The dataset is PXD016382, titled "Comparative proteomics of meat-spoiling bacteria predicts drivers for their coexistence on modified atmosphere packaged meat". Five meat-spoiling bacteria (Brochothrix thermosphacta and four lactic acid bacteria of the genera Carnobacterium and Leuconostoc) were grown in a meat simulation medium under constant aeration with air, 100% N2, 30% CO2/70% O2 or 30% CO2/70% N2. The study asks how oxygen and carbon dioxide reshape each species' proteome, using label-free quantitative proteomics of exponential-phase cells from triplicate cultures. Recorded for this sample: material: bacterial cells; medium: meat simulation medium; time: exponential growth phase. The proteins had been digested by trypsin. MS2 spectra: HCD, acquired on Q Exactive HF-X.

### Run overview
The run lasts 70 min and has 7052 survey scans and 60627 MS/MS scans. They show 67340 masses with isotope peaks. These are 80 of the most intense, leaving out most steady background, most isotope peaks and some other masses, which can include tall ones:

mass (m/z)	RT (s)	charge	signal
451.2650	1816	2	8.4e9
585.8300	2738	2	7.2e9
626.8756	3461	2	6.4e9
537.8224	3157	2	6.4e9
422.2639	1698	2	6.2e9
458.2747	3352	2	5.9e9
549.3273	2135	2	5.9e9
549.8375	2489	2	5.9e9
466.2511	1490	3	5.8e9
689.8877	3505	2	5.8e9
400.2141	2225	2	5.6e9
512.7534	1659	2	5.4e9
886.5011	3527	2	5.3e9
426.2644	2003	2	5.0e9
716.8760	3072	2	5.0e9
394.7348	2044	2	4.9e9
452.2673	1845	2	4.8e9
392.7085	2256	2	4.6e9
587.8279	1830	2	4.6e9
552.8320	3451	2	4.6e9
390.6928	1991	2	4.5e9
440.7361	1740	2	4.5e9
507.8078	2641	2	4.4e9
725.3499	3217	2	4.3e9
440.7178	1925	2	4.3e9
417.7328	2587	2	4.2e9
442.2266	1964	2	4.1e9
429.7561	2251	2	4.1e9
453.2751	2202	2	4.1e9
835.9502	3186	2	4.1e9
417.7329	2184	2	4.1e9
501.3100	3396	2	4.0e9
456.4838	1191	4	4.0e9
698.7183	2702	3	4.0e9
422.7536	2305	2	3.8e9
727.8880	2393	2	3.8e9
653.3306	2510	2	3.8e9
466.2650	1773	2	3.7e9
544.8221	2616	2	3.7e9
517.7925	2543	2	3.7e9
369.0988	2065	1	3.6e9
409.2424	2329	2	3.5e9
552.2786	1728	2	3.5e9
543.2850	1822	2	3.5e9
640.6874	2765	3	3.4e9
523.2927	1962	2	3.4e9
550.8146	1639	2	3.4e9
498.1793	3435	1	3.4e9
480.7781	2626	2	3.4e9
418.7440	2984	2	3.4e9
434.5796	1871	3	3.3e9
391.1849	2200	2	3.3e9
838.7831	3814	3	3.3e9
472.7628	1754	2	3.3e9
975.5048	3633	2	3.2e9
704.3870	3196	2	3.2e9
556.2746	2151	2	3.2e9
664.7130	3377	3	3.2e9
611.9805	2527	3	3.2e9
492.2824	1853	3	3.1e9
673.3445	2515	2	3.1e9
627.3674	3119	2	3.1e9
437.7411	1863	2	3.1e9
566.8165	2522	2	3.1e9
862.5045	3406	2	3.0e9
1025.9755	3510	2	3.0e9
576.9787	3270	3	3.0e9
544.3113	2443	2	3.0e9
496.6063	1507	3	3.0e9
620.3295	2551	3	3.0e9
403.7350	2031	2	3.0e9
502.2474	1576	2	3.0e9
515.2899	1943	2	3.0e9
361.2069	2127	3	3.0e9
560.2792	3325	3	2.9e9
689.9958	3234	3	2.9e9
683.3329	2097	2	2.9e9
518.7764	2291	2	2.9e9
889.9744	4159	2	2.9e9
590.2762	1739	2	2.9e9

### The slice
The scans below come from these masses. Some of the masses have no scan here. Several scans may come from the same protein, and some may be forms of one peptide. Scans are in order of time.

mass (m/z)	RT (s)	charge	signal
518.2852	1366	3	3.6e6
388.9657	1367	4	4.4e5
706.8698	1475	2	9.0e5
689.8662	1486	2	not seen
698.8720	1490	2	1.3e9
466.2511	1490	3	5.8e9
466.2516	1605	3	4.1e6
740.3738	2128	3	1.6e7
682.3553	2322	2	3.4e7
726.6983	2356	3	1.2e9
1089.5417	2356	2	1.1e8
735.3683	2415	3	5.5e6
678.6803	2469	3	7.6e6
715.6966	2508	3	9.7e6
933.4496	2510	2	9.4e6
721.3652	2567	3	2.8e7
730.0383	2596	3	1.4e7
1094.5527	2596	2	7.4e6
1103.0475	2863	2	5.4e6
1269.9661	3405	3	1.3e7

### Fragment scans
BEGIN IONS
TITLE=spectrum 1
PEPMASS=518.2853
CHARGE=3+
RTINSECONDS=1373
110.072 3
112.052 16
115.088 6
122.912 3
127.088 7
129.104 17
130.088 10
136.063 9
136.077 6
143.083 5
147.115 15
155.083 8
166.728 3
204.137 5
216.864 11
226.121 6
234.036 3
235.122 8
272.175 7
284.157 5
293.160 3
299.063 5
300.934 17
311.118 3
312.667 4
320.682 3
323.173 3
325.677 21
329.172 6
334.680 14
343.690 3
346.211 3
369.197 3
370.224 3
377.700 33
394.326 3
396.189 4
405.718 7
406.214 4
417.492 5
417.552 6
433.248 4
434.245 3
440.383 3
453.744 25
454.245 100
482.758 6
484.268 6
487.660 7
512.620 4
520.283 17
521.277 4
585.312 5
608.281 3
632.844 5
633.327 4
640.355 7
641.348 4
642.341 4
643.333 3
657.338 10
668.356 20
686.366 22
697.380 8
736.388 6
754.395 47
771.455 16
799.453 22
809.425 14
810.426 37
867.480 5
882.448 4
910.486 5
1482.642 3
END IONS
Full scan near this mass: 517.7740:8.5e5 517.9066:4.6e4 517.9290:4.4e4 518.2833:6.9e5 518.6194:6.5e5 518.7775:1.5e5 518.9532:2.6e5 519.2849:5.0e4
Peak labels: 754.395 y8 | 377.700 y8²⁺ | 799.453 b8 | 686.366 b7 | 668.356 b7-H2O | 520.283 y6 | 129.104 y1-H2O | 771.455 a8 | 147.115 y1 | 334.680 b7-H2O²⁺ | 657.338 y7 | 130.088 y1-NH3 | 329.172 y7²⁺ | 736.388 y8-H2O | 484.268 b5 | 867.480 y9 | 585.312 b6 | 284.157 b6-H2O²⁺ | 433.248 y5 | 346.211 y4 | 110.072 imm H | 370.224 b4 | 434.245 y9²⁺ | 343.690 b7²⁺ | 293.160 b6²⁺
Sequence: RAAANTTLPHSSGAAK
Conf.: 99%

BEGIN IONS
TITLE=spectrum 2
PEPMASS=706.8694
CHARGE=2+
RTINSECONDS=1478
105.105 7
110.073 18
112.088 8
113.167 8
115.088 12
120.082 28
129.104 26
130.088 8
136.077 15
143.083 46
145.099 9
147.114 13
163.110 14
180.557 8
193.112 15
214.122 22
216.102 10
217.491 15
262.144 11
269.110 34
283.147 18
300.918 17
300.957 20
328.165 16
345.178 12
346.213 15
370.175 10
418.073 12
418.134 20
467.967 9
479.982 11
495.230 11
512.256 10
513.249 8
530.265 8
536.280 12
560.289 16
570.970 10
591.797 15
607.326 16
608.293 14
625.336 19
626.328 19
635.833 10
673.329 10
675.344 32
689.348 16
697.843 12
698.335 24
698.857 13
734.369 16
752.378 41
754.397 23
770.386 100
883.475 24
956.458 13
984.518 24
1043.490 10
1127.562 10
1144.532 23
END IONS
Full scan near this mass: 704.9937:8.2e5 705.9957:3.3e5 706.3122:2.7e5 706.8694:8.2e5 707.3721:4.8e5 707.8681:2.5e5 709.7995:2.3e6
Peak labels: 770.386 y8 | 143.083 b2 | 752.378 y8-H2O | 129.104 y1-H2O | 883.475 y9 | 984.518 y10 | 214.122 b3 | 626.328 b7-NH3 | 625.336 b7-H2O | 110.073 imm H | 328.165 b4 | 346.213 y4 | 591.797 y12-NH3²⁺ | 147.114 y1 | 115.088 a2 | 673.329 y7 | 635.833 y13²⁺ | 512.256 b6-H2O | 216.102 internal NT | 130.088 y1-NH3 | 530.265 b6
Sequence: AAANTTLPH[Oxidation]SSGAAK
Conf.: 50%
Lower-ranked matches: AAANTTLP[Oxidation]HSSGAAK (5%)
The peaks do not settle the modification site.

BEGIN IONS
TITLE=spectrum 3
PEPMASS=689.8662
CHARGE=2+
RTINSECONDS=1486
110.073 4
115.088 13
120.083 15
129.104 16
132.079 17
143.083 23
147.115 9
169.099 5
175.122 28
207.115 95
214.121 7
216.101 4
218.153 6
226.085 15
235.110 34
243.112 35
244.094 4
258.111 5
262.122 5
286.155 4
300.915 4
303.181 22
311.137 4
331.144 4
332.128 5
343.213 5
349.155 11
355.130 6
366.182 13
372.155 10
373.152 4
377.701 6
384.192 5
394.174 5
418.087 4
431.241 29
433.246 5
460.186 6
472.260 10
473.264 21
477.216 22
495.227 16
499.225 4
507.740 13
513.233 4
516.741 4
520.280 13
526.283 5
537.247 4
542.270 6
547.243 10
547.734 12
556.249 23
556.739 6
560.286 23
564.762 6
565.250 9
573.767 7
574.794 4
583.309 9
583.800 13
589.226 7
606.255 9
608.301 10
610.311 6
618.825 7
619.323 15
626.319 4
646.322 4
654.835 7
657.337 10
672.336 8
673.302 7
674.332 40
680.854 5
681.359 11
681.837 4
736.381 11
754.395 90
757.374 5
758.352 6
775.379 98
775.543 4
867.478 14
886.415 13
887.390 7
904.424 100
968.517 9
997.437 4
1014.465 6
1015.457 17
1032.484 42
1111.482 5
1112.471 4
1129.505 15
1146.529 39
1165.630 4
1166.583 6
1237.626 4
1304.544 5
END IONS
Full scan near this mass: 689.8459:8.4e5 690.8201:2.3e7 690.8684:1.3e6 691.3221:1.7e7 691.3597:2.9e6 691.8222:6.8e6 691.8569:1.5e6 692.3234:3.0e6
Against scan 1, this peptide measures about 174.12 Da lighter. The peaks in common include that scan's y1, y5, y6, y7, y8, y8²⁺ and y9.
Peak labels: 754.395 y8 | 143.083 b2 | 495.227 b6-NH3 | 129.104 y1-H2O | 867.478 y9 | 520.280 y6 | 115.088 a2 | 681.359 p-NH3²⁺ | 736.381 y8-H2O | 657.337 y7 | 583.309 y12²⁺ | 147.115 y1 | 618.825 y13²⁺ | 214.121 b3 | 377.701 y8²⁺ | 218.153 y2 | 610.311 y13-NH3²⁺ | 433.246 y5 | 526.283 y11²⁺ | 394.174 b5-NH3 | 110.073 imm H | 216.101 internal SGA | 574.794 y12-NH3²⁺ | 311.137 b4-NH3 | 537.247 internal PHSSGA
Sequence: AAANT[Dehydrated]TLPHSSGAAK
Conf.: 90%

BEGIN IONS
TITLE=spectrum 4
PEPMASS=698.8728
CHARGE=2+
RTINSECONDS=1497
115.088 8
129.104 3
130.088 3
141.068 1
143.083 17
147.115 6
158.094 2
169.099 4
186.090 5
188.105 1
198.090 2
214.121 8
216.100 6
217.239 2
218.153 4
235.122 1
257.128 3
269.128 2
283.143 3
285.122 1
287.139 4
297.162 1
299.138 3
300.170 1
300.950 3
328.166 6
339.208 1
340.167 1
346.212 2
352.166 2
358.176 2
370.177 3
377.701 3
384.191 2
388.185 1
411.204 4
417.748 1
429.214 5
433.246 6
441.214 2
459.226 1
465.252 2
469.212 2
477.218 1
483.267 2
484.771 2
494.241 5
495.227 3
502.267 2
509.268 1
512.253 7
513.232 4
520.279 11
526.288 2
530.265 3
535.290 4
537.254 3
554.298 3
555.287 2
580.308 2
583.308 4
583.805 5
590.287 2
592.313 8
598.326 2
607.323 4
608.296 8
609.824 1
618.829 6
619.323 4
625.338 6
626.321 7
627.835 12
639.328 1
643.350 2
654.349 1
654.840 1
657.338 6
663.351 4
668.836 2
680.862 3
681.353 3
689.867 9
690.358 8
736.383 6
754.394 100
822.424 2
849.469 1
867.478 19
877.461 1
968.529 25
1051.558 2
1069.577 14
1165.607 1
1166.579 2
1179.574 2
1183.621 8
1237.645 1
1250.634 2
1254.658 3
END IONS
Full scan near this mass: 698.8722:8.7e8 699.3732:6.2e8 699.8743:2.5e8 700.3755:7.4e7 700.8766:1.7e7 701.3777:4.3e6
Compared with scan 3, the neutral mass is about 18.01 Da heavier. The peaks in common include that scan's y1, y2, y5, y6, y7, y8, y8²⁺ and y9. Moved by the same mass, divided by the ion's charge: that scan's y11²⁺ to 535.290, y12²⁺ to 592.313, y13²⁺ to 627.835.
Peak labels: 754.394 y8 | 968.529 y10 | 867.478 y9 | 143.083 b2 | 1069.577 y11 | 627.835 y13²⁺ | 520.279 y6 | 689.867 p-H2O²⁺ | 690.358 p-NH3²⁺ | 214.121 b3 | 592.313 y12²⁺ | 1183.621 y12 | 115.088 a2 | 626.321 b7-NH3 | 512.253 b6-H2O | 657.338 y7 | 147.115 y1 | 736.383 y8-H2O | 328.166 b4 | 618.829 y13-H2O²⁺ | 625.338 b7-H2O | 433.246 y5 | 216.100 internal NT | 186.090 internal AN | 583.805 y12-NH3²⁺ | 429.214 b5 | 218.153 y2 | 583.308 y12-H2O²⁺ | 663.351 y14²⁺ | 535.290 y11²⁺ | 619.323 y13-NH3²⁺ | 411.204 b5-H2O | 513.232 b6-NH3 | 287.139 internal ANT | 530.265 b6 | 377.701 y8²⁺ | 1254.658 y13 | 129.104 y1-H2O | 257.128 internal AAN | 130.088 y1-NH3 | 526.288 y11-H2O²⁺ | 346.212 y4 | 358.176 internal AANT | 1250.634 b14 | 1051.558 y11-H2O | 502.267 y6-H2O | 158.094 internal AN-CO | 643.350 b7 | 198.090 internal NT-H2O | 269.128 internal ANT-H2O | 484.771 y10²⁺ | 654.840 y14-NH3²⁺ | 388.185 internal ANTT | 654.349 y14-H2O²⁺ | 877.461 b9 | 1165.607 y12-H2O | 188.105 internal NT-CO | 235.122 internal PH | 300.170 a4 | 1237.645 y13-NH3 | 639.328 y7-H2O | 849.469 y9-H2O
Sequence: AAANTTLPHSSGAAK
Conf.: 99%

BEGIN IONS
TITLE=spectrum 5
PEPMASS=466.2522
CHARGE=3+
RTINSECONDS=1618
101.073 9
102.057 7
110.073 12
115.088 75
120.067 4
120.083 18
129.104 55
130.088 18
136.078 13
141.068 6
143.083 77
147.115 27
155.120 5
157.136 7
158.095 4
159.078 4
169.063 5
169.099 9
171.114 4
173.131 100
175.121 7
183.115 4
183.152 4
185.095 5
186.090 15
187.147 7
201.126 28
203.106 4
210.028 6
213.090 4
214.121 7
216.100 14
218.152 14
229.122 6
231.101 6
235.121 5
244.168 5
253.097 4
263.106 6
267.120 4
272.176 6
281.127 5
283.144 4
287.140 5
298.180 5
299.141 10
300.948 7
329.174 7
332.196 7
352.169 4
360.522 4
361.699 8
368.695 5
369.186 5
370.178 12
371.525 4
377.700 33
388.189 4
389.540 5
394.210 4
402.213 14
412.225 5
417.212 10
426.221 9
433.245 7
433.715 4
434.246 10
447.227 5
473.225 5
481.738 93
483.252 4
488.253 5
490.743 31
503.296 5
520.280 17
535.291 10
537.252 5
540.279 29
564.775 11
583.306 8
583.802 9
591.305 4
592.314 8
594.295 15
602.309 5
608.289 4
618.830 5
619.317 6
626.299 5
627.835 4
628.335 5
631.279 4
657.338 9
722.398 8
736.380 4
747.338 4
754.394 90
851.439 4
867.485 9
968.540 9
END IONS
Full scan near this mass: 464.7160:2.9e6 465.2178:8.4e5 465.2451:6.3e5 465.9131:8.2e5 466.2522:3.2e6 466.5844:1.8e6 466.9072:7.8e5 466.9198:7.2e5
The same neutral mass as scan 4, in a different charge state, but 2 min later. Recurring here: that scan's y6, y7, y8, y8²⁺, y9, y11²⁺, y12²⁺ and y13²⁺.
Peak labels: 754.394 y8 | 143.083 b2 | 115.088 a2 | 129.104 y1-H2O | 377.700 y8²⁺ | 201.126 y2-NH3 | 147.115 y1 | 130.088 y1-NH3 | 520.280 y6 | 186.090 internal AN | 216.100 internal NT | 218.152 y2 | 110.073 imm H | 434.246 y9²⁺ | 535.291 y11²⁺ | 657.338 y7 | 583.802 y12-NH3²⁺ | 867.485 y9 | 592.314 y12²⁺ | 583.306 y12-H2O²⁺ | 722.398 b8-H2O | 214.121 b3 | 329.174 y7²⁺ | 433.245 y5 | 619.317 y13-NH3²⁺ | 537.252 internal PHSSGA | 369.186 y8-NH3²⁺ | 618.830 y13-H2O²⁺ | 628.335 y13²⁺+i | 368.695 y8-H2O²⁺ | 287.140 internal ANT | 185.095 internal TT-H2O | 235.121 internal PH | 627.835 y13²⁺ | 736.380 y8-H2O | 388.189 internal ANTT | 203.106 internal TT | 158.095 internal AN-CO
Sequence: AAANTTLPHSSGAAK
Conf.: 99%

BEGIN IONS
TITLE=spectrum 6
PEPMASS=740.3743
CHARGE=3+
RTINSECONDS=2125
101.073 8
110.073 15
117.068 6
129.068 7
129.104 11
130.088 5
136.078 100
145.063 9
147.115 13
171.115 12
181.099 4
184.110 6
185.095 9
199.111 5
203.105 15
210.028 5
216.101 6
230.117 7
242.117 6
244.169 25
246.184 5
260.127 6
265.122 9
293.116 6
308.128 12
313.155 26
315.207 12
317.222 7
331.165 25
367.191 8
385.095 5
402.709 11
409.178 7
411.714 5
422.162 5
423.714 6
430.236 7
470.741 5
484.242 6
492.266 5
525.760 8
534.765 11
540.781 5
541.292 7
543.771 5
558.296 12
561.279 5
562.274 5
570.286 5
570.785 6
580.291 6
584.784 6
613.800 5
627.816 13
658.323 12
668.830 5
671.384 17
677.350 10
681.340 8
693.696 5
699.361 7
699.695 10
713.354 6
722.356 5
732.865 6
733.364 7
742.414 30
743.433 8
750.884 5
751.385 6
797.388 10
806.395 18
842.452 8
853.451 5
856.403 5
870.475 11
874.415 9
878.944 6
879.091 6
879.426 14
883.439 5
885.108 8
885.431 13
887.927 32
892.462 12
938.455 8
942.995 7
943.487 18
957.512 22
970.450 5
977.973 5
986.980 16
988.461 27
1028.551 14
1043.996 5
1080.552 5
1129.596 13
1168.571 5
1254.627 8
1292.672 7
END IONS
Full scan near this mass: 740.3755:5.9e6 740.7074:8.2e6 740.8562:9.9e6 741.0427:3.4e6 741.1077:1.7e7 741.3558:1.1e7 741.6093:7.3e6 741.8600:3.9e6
Peak labels: 136.078 imm Y | 742.414 y7 | 988.461 b19²⁺ | 244.169 y2 | 957.512 y9 | 671.384 y6 | 110.073 imm H | 1028.551 y10 | 147.115 y1 | 1129.596 y11 | 892.462 y17-H2O²⁺ | 315.207 y3 | 558.296 y5 | 870.475 y8 | 129.104 y1-H2O | 101.073 a1 | 430.236 y4 | 1292.672 y12 | 129.068 b1 | 751.385 y14²⁺+i | 260.127 internal TAS | 242.117 internal TAS-H2O | 853.451 y8-NH3 | 470.741 y9-NH3²⁺ | 750.884 y14²⁺ | 130.088 y1-NH3 | 856.403 b8
Sequence: [Carbamidomethyl]-AGTMTTVHAYTASQALQDAPK
Conf.: 30%
Lower-ranked matches: AGTM[Carbamidomethyl]TTVHAYTASQALQDAPK (15%); AGTMTTVH[Carbamidomethyl]AYTASQALQDAPK (10%)
The peaks do not settle the modification site.

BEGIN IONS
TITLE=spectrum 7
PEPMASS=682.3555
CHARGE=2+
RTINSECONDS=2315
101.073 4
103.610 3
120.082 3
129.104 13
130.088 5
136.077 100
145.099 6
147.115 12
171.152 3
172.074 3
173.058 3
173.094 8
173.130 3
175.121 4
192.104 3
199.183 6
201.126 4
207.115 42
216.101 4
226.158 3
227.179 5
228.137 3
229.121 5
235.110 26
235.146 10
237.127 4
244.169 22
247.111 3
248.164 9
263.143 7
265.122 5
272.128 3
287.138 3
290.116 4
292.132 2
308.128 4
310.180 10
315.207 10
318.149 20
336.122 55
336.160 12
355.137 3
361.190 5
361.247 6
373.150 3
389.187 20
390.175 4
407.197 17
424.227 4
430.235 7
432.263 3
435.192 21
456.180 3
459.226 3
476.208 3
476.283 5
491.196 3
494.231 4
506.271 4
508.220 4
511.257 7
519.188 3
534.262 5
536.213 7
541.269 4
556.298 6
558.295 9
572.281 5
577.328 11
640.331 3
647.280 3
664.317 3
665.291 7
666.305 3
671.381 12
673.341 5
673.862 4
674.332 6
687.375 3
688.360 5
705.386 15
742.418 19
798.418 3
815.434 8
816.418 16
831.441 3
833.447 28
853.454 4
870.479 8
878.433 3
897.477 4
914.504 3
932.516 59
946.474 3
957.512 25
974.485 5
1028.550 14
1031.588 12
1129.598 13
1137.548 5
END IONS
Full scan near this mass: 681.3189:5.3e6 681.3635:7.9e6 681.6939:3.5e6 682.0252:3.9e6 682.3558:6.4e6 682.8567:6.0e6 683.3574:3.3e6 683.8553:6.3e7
Peak labels: 136.077 imm Y | 207.115 a2 | 235.110 b2 | 957.512 y9 | 244.169 y2 | 318.149 b3-H2O | 389.187 b4-H2O | 742.418 y7 | 407.197 b4 | 1028.550 y10 | 1129.598 y11 | 129.104 y1-H2O | 147.115 y1 | 671.381 y6 | 336.160 b3 | 315.207 y3 | 558.295 y5 | 173.094 internal TA | 870.479 y8 | 430.235 y4 | 145.099 internal TA-CO | 556.298 y11-H2O²⁺ | 130.088 y1-NH3 | 265.122 internal YT | 216.101 internal SQ | 494.231 b5 | 541.269 y5-NH3 | 853.454 y8-NH3 | 101.073 imm Q | 237.127 internal YT-CO | 226.158 y2-H2O | 287.138 internal ASQ | 247.111 internal YT-H2O
Sequence: AYTASQALQDAPK
Conf.: 99%

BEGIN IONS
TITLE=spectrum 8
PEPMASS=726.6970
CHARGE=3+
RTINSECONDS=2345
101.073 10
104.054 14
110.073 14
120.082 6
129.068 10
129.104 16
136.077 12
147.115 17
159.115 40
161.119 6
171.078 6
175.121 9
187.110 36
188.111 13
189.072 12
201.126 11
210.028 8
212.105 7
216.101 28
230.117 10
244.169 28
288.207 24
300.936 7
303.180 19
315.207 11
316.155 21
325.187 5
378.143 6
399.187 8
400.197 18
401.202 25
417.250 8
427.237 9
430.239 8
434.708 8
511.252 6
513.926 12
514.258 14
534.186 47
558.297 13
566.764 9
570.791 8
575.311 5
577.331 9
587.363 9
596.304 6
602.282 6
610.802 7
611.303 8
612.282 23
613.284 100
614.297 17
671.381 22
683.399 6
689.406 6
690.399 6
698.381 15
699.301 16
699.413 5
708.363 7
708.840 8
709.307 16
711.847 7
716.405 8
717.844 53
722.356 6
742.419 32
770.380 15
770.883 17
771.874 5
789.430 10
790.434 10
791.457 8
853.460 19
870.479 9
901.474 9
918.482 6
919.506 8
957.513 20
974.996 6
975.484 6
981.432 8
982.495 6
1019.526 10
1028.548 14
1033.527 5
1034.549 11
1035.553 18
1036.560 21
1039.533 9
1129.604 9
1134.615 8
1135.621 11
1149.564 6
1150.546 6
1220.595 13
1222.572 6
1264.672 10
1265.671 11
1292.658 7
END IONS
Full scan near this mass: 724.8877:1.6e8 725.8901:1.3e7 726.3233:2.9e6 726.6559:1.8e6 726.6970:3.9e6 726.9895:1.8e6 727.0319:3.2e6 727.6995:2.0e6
Compared with scan 7, the neutral mass is about 814.37 Da heavier. Shared peaks include that scan's y4, y5, y6, y7, y8, y9, y10 and y11.
Peak labels: 742.419 y7 | 244.169 y2 | 671.381 y6 | 957.513 y9 | 853.460 y8-NH3 | 147.115 y1 | 129.104 y1-H2O | 1028.548 y10 | 104.054 imm M | 110.073 imm H | 558.297 y5 | 136.077 imm Y | 315.207 y3 | 129.068 b2 | 101.073 a2 | 230.117 b3 | 870.479 y8 | 566.764 b11-H2O²⁺ | 1129.604 y11 | 901.474 y17²⁺ | 430.239 y4 | 399.187 b8-H2O²⁺ | 434.708 b9-H2O²⁺ | 1292.658 y12 | 212.105 b3-H2O | 974.996 y18²⁺ | 602.282 b12-H2O²⁺
Sequence: AGTM[Oxidation]TTVHAYTASQALQDAPK
Conf.: 99%

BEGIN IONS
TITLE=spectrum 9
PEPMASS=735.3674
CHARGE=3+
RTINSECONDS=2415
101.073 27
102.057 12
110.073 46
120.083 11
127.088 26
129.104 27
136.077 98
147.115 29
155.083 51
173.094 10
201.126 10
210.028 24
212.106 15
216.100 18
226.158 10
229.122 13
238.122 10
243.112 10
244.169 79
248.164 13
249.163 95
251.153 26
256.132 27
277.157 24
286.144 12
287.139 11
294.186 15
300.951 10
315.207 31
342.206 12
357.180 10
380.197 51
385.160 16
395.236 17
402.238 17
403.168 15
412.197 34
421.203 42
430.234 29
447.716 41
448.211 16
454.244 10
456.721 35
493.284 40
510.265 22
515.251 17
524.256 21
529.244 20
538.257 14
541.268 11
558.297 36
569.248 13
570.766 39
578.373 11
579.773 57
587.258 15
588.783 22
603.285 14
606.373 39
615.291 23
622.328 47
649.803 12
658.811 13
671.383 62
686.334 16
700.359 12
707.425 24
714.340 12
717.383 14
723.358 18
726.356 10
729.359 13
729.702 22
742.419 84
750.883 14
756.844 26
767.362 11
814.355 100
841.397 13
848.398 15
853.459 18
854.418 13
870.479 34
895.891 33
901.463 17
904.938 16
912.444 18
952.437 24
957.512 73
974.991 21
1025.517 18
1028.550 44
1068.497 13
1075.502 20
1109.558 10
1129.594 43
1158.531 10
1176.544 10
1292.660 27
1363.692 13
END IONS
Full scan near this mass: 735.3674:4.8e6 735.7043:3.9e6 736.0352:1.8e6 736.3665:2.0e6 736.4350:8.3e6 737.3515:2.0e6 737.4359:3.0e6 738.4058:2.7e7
Peak labels: 136.077 imm Y | 742.419 y7 | 244.169 y2 | 957.512 y9 | 671.383 y6 | 579.773 b11-H2O²⁺ | 155.083 b2 | 110.073 imm H | 1028.550 y10 | 1129.594 y11 | 421.203 b8²⁺ | 447.716 b9-H2O²⁺ | 558.297 y5 | 456.721 b9²⁺ | 870.479 y8 | 412.197 b8-H2O²⁺ | 315.207 y3 | 430.234 y4 | 147.115 y1 | 129.104 y1-H2O | 101.073 imm Q | 1292.660 y12 | 256.132 b3 | 127.088 a2 | 615.291 b12-H2O²⁺ | 588.783 b11²⁺ | 729.702 p-NH3³⁺ | 974.991 y18²⁺ | 529.244 b10-H2O²⁺ | 1075.502 b10 | 216.100 internal SQ | 1025.517 y19²⁺ | 912.444 b9 | 853.459 y8-NH3 | 901.463 y17²⁺ | 686.334 b7-H2O | 385.160 b4-H2O | 403.168 b4 | 587.258 b6-H2O | 750.883 y14²⁺ | 538.257 b10²⁺ | 729.359 p-H2O³⁺ | 841.397 b8 | 1363.692 y13 | 658.811 b13-H2O²⁺ | 541.268 y5-NH3 | 767.362 b15²⁺ | 287.139 internal ASQ | 226.158 y2-H2O | 1176.544 b11 | 201.126 internal TV | 357.180 internal LQD | 173.094 internal TA | 1158.531 b11-H2O | 238.122 b3-H2O
Sequence: [Delta:H(2)C(2)]-AGTM[Oxidation]TTVHAYTASQALQDAPK
Conf.: 30%

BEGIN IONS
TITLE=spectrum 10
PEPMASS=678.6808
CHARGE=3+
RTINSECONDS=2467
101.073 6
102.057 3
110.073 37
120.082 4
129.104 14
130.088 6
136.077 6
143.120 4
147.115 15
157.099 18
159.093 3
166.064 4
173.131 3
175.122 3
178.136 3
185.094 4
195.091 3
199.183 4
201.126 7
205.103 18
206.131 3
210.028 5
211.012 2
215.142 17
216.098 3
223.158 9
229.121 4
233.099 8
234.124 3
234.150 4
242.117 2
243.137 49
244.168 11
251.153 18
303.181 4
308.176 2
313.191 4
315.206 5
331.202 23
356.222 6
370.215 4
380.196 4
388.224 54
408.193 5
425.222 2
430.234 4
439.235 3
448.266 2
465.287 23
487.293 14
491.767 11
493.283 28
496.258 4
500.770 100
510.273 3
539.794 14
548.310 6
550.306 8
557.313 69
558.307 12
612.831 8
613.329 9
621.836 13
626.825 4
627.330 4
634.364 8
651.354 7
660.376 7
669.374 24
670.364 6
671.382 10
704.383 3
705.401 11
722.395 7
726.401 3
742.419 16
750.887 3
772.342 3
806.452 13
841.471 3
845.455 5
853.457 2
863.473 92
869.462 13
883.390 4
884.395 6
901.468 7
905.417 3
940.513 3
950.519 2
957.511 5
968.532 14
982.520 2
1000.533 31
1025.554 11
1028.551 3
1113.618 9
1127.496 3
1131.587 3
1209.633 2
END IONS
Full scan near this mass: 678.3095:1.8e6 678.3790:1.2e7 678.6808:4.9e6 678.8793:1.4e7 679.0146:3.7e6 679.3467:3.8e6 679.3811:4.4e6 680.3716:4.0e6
Relative to scan 7, the neutral mass is about 670.32 Da heavier. Recurring here: that scan's y1, y2, y3, y4, y6, y7, y9 and y10.
Peak labels: 110.073 imm H | 205.103 a2 | 742.419 y7 | 147.115 y1 | 129.104 y1-H2O | 244.168 y2 | 671.382 y6 | 233.099 b2 | 901.468 y17²⁺ | 130.088 y1-NH3 | 101.073 imm Q | 136.077 imm Y | 957.511 y9 | 315.206 y3 | 430.234 y4 | 1028.551 y10 | 750.887 y14²⁺ | 853.457 y8-NH3
Sequence: TMTTVHAYTASQALQDAPK
Conf.: 90%

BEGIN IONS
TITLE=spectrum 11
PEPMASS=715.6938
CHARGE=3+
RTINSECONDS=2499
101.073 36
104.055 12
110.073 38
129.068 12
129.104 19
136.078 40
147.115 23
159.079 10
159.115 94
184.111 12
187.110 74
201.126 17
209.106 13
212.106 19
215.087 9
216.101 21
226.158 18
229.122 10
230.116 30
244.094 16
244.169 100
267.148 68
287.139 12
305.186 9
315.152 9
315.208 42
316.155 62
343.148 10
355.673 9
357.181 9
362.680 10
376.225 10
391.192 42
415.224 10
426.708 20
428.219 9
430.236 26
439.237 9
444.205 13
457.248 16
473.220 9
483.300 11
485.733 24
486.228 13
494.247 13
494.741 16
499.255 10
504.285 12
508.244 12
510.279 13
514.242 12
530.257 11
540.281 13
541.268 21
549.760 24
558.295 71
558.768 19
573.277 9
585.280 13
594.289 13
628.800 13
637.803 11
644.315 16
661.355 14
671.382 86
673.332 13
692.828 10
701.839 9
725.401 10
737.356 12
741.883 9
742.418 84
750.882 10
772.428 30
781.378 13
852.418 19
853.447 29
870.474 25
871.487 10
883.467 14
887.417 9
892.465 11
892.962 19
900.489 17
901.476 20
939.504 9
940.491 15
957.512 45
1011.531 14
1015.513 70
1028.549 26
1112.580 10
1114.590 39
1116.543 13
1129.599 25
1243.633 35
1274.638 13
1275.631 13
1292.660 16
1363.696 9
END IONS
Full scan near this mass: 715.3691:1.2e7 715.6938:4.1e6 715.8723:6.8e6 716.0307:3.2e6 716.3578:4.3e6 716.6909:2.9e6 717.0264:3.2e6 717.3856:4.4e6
Peak labels: no ion series assigned
Sequence: no reliable match

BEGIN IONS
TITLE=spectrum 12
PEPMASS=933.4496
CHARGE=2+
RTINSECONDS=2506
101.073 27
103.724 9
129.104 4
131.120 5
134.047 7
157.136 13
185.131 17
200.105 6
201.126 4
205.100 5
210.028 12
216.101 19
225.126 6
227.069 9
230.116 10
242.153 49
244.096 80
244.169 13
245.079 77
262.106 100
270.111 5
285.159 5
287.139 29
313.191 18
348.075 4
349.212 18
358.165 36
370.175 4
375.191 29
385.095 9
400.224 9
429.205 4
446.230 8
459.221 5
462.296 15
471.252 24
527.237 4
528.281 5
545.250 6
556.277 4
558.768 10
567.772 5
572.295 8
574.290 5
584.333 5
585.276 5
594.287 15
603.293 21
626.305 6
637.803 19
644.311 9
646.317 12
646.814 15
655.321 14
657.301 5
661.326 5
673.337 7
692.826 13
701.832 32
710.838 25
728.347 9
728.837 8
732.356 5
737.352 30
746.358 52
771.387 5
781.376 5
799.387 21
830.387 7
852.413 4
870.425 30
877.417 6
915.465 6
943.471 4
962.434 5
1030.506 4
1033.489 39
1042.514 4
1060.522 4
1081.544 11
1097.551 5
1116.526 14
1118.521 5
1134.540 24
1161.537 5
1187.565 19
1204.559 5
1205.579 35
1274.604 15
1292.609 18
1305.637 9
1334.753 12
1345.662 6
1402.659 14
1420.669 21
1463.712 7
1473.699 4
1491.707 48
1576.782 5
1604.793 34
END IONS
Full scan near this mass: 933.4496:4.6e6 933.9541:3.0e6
Peak labels: 262.106 y2 | 244.096 y2-H2O | 245.079 y2-NH3 | 746.358 b15²⁺ | 242.153 internal LQ | 1491.707 b15 | 1033.489 b10 | 358.165 y3-NH3 | 1205.579 b12 | 1604.793 b16 | 701.832 b14-H2O²⁺ | 737.352 b15-H2O²⁺ | 870.425 b9 | 287.139 internal ASQ | 375.191 y3 | 101.073 a2 | 710.838 b14²⁺ | 1134.540 b11 | 799.387 b8 | 1420.669 b14 | 603.293 b12²⁺ | 216.101 internal SQ | 637.803 b13-H2O²⁺ | 1187.565 b12-H2O | 1292.609 b13 | 313.191 internal QAL | 185.131 internal AL | 646.814 b13²⁺ | 1274.604 b13-H2O | 594.287 b12-H2O²⁺ | 1402.659 b14-H2O | 1116.526 b11-H2O | 157.136 internal AL-CO | 230.116 b3 | 558.768 b11-H2O²⁺ | 644.311 b7-H2O | 400.224 internal SQAL | 446.230 y4 | 134.047 y1 | 1463.712 a15 | 200.105 internal QA | 545.250 b6-H2O | 771.387 a8 | 567.772 b11²⁺ | 574.290 y5 | 661.326 y6 | 781.376 b8-H2O | 732.356 y7 | 1473.699 b15-H2O | 429.205 y4-NH3 | 852.413 b9-H2O | 201.126 internal TV | 556.277 y5-H2O
Sequence: AGTMTTVHAYTASQALQD
Conf.: 99%

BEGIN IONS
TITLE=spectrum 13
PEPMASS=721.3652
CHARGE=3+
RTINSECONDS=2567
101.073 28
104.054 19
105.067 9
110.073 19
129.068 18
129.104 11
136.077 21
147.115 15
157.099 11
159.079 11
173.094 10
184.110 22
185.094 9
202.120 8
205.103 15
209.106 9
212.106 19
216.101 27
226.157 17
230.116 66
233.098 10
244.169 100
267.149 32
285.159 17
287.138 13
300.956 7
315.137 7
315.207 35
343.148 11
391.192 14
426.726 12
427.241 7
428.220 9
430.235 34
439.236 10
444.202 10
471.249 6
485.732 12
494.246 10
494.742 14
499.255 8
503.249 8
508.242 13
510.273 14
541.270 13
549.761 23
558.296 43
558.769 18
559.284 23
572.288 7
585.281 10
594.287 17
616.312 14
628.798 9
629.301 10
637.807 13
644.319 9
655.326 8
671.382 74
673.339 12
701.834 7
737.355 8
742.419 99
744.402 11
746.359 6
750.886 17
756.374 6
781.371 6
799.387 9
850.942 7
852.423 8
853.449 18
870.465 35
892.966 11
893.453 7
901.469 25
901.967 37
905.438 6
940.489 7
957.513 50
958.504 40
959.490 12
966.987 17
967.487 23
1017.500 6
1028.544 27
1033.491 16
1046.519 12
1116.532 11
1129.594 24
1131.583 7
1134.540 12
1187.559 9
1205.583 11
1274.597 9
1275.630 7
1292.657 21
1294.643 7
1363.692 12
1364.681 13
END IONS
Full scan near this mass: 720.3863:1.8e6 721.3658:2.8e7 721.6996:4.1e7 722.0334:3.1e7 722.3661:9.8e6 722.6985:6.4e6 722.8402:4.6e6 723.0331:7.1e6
Compared with scan 8, the neutral mass is about 16.00 Da lighter. Shared peaks include that scan's y5, y6, y7, y9, y10, y11, y12 and y17²⁺. Shifted by that mass, divided by the ion's charge: that scan's y18²⁺ to 966.987.
Peak labels: 244.169 y2 | 742.419 y7 | 671.382 y6 | 230.116 b3 | 957.513 y9 | 558.296 y5 | 901.967 y17²⁺+i | 315.207 y3 | 430.235 y4 | 101.073 a2 | 216.101 internal SQ | 1028.544 y10 | 901.469 y17²⁺ | 1129.594 y11 | 967.487 y18²⁺+i | 1292.657 y12 | 136.077 imm Y | 110.073 imm H | 212.106 b3-H2O | 104.054 imm M | 129.068 b2 | 853.449 y8-NH3 | 558.769 b11-H2O²⁺ | 750.886 y14²⁺ | 226.157 y2-H2O | 594.287 b12-H2O²⁺ | 966.987 y18²⁺ | 1033.491 b10 | 205.103 internal TM-CO | 147.115 y1 | 391.192 b8-H2O²⁺ | 637.807 b13-H2O²⁺ | 541.270 y5-NH3 | 287.138 internal ASQ | 508.242 b10-H2O²⁺ | 1134.540 b11 | 1363.692 y13 | 1116.532 b11-H2O | 159.079 internal GT | 1205.583 b12 | 129.104 y1-H2O | 343.148 b4-H2O | 233.098 internal TM | 444.202 b5-H2O | 173.094 internal TA | 439.236 internal TTVH | 1274.597 b13-H2O | 209.106 internal HA | 1187.559 b12-H2O | 428.220 internal ALQD | 644.319 b7-H2O | 799.387 b8 | 737.355 b15-H2O²⁺ | 202.120 a3 | 701.834 b14-H2O²⁺ | 940.489 y9-NH3 | 1275.630 y12-NH3 | 850.942 y16²⁺ | 746.359 b15²⁺ | 781.371 b8-H2O
Sequence: AGTMTTVHAYTASQALQDAPK
Conf.: 99%

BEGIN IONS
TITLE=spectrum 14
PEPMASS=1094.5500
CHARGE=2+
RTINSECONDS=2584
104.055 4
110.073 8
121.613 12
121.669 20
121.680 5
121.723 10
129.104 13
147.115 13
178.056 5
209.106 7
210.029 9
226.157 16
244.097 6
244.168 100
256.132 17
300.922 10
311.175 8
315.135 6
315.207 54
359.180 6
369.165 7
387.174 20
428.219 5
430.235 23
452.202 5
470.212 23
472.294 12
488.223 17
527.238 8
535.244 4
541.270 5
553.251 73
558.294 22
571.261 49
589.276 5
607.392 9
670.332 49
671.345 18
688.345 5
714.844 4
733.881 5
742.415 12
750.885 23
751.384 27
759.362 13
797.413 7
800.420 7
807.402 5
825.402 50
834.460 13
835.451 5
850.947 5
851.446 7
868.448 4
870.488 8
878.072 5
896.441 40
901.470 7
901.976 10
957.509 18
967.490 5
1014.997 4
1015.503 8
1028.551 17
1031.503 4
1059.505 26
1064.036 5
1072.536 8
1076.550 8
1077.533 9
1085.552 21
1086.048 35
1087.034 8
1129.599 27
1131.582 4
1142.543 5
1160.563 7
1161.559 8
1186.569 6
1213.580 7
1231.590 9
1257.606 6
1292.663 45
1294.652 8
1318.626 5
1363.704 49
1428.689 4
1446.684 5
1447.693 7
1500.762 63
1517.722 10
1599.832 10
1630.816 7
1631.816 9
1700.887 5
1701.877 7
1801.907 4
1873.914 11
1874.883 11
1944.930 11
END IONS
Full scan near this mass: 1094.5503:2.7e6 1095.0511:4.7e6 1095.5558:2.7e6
Against scan 13, this peptide measures about 26.01 Da heavier. The peaks in common include scan 13's y9, y10, y11, y12, y13, y14²⁺, y16²⁺ and y17²⁺. Shifted by that mass: that scan's b3 to 256.132, b8 to 825.402, b10 to 1059.505, b11 to 1160.563, b12 to 1231.590.
Peak labels: 244.168 y2 | 1500.762 y14 | 315.207 y3 | 825.402 b8 | 571.261 b6-H2O | 670.332 b7-H2O | 1363.704 y13 | 1292.663 y12 | 896.441 b9 | 1086.048 p-NH3²⁺ | 1129.599 y11 | 751.384 y14²⁺+i | 1059.505 b10 | 750.885 y14²⁺ | 470.212 b5-H2O | 430.235 y4 | 558.294 y5 | 1085.552 p-H2O²⁺ | 387.174 b4 | 957.509 y9 | 1028.551 y10 | 488.223 b5 | 256.132 b3 | 226.157 y2-H2O | 759.362 b15²⁺ | 129.104 y1-H2O | 147.115 y1 | 742.415 y7 | 1944.930 b19 | 1599.832 y15 | 1517.722 b15 | 901.976 y17²⁺+i | 1231.590 b12 | 1631.816 b16+i | 110.073 imm H | 1161.559 b11+i | 209.106 internal HA | 797.413 a8 | 851.446 y16²⁺+i | 369.165 b4-H2O | 901.470 y17²⁺ | 1213.580 b12-H2O | 1630.816 b16 | 800.420 y15²⁺ | 1160.563 b11 | 1701.877 y16+i | 1447.693 b14+i | 315.135 internal QDA | 359.180 a4 | 244.097 internal QD | 1700.887 y16 | 850.947 y16²⁺ | 589.276 b6 | 1446.684 b14 | 428.219 internal ALQD | 541.270 y5-NH3 | 1318.626 b13 | 1142.543 b11-H2O | 688.345 b7 | 714.844 b14-H2O²⁺ | 104.055 imm M | 868.448 a9
Sequence: [Delta:H(2)C(2)]-AGTMTTVHAYTASQALQDAPK
Conf.: 60%

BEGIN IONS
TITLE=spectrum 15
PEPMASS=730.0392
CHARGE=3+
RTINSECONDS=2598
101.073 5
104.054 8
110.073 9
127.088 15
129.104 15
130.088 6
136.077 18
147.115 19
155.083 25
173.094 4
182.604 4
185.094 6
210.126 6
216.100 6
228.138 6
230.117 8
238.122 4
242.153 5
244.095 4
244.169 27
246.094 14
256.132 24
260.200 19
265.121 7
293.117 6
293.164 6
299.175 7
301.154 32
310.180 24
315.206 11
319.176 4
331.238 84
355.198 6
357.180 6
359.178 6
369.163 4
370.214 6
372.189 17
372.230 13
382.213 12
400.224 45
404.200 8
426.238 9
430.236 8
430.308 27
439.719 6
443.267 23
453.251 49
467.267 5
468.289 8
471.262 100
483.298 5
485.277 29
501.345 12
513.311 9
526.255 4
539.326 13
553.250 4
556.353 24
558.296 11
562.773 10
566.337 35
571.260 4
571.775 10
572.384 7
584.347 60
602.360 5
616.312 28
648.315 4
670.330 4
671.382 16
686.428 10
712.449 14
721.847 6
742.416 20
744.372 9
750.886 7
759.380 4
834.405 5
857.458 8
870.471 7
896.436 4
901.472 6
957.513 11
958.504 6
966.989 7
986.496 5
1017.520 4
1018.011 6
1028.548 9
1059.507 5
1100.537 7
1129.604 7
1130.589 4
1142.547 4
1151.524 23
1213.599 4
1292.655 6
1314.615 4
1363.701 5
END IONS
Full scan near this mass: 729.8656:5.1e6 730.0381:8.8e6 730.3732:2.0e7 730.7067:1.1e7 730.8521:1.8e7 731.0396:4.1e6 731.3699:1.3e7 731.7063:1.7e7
Relative to scan 13, this peptide measures about 26.02 Da heavier. Recurring here: scan 13's y9, y10, y11, y12, y13, y14²⁺, y17²⁺ and y18²⁺. Moved by the same mass: that scan's b3 to 256.132, b10 to 1059.507.
Peak labels: 400.224 internal SQAL | 244.169 y2 | 155.083 b2 | 256.132 b3 | 742.416 y7 | 147.115 y1 | 136.077 imm Y | 671.382 y6 | 127.088 a2 | 129.104 y1-H2O | 957.513 y9 | 315.206 y3 | 558.296 y5 | 571.775 b11-H2O²⁺ | 110.073 imm H | 1028.548 y10 | 104.054 imm M | 430.236 y4 | 404.200 b8-H2O²⁺ | 1129.604 y11 | 870.471 y8 | 750.886 y14²⁺ | 966.989 y18²⁺ | 439.719 b9-H2O²⁺ | 1292.655 y12 | 228.138 a3 | 901.472 y17²⁺ | 130.088 y1-NH3 | 357.180 internal LQD | 101.073 imm Q | 1059.507 b10 | 1363.701 y13 | 1017.520 y19²⁺ | 238.122 b3-H2O | 1142.547 b11-H2O | 896.436 b9 | 670.330 b7-H2O | 571.260 b6-H2O | 369.163 b4-H2O
Sequence: [Delta:H(2)C(2)]-AGTMTTVHAYTASQALQDAPK
Conf.: 85%

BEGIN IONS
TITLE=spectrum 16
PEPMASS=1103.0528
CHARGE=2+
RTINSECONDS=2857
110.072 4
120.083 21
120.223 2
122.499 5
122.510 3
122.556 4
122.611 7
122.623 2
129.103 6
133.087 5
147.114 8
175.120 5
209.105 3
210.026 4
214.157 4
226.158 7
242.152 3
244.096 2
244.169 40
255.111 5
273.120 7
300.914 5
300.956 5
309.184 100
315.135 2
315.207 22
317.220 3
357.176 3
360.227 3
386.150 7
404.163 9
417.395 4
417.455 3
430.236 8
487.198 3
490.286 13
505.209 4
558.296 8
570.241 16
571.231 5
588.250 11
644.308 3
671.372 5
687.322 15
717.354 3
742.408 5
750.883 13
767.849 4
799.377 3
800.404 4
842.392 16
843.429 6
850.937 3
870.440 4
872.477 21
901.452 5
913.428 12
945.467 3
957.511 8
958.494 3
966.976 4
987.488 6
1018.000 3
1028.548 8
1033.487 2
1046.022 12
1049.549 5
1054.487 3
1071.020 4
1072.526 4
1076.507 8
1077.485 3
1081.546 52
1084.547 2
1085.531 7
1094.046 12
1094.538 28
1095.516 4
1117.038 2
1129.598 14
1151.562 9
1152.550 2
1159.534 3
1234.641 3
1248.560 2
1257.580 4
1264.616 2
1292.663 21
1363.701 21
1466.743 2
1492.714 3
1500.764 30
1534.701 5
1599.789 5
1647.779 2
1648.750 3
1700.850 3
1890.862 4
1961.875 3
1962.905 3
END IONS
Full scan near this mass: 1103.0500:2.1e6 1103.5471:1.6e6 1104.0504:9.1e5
Against scan 13, this peptide measures about 43.02 Da heavier. The peaks in common include scan 13's y10, y11, y12, y13, y14²⁺, y16²⁺, y17²⁺ and y18²⁺. Shifted by that mass: that scan's b8 to 842.392, b10 to 1076.507.
Peak labels: 244.169 y2 | 1500.764 y14 | 1094.538 p-NH3²⁺ | 315.207 y3 | 1292.663 y12 | 1363.701 y13 | 842.392 b8 | 687.322 b7-H2O | 1129.598 y11 | 750.883 y14²⁺ | 1094.046 p-H2O²⁺ | 913.428 b9 | 1046.022 y20²⁺ | 588.250 b6-H2O | 404.163 b4 | 430.236 y4 | 558.296 y5 | 1076.507 b10 | 1028.548 y10 | 957.511 y9 | 147.114 y1 | 226.158 y2-H2O | 273.120 b3 | 386.150 b4-H2O | 129.103 y1-H2O | 255.111 b3-H2O | 901.452 y17²⁺ | 1599.789 y15 | 671.372 y6 | 1534.701 b15 | 742.408 y7 | 505.209 b5 | 1890.862 b18 | 966.976 y18²⁺ | 767.849 b15²⁺ | 214.157 internal LQ-CO | 110.072 imm H | 800.404 y15²⁺ | 1700.850 y16 | 242.152 internal LQ | 209.105 internal HA | 850.937 y16²⁺ | 1159.534 b11-H2O | 357.176 internal LQD | 1961.875 b19 | 487.198 b5-H2O | 1647.779 b16 | 1248.560 b12 | 244.096 internal QD
Sequence: [Carbamyl]-AGTMTTVHAYTASQALQDAPK
Conf.: 85%

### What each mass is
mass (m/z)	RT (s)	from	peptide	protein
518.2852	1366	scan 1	RAAANTTLPHSSGAAK	gap
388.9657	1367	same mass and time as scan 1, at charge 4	RAAANTTLPHSSGAAK	gap
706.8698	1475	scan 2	AAANTTLPH[Oxidation]SSGAAK (uncertain)	gap, if the peptide is right
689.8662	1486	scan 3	AAANT[Dehydrated]TLPHSSGAAK	gap
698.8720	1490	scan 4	AAANTTLPHSSGAAK	gap
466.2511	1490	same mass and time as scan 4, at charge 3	AAANTTLPHSSGAAK	gap
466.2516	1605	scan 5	AAANTTLPHSSGAAK	gap
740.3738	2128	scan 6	[Carbamidomethyl]-AGTMTTVHAYTASQALQDAPK (only a guess)	gap, if the peptide is right
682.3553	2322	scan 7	AYTASQALQDAPK	gap
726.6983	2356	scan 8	AGTM[Oxidation]TTVHAYTASQALQDAPK	gap
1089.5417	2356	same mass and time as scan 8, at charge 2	AGTM[Oxidation]TTVHAYTASQALQDAPK	gap
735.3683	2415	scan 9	[Delta:H(2)C(2)]-AGTM[Oxidation]TTVHAYTASQALQDAPK (only a guess)	gap, if the peptide is right
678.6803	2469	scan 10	TMTTVHAYTASQALQDAPK	gap
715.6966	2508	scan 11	unknown	-
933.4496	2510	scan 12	AGTMTTVHAYTASQALQD	gap
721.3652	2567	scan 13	AGTMTTVHAYTASQALQDAPK	gap
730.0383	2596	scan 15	[Delta:H(2)C(2)]-AGTMTTVHAYTASQALQDAPK	gap
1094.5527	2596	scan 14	[Delta:H(2)C(2)]-AGTMTTVHAYTASQALQDAPK (uncertain)	gap, if the peptide is right
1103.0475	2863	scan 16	[Carbamyl]-AGTMTTVHAYTASQALQDAPK	gap
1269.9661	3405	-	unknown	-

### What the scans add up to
- Scans 1, 3, 4, 5, 7, 8, 10, 12, 13, 15 and 16: 6 peptides of Glyceraldehyde-3-phosphate dehydrogenase (gap, A0AB35FY40). These scans cover residues 175-195 and 205-220 of its 338 residues. Scans 2, 6, 9 and 14 may belong here too.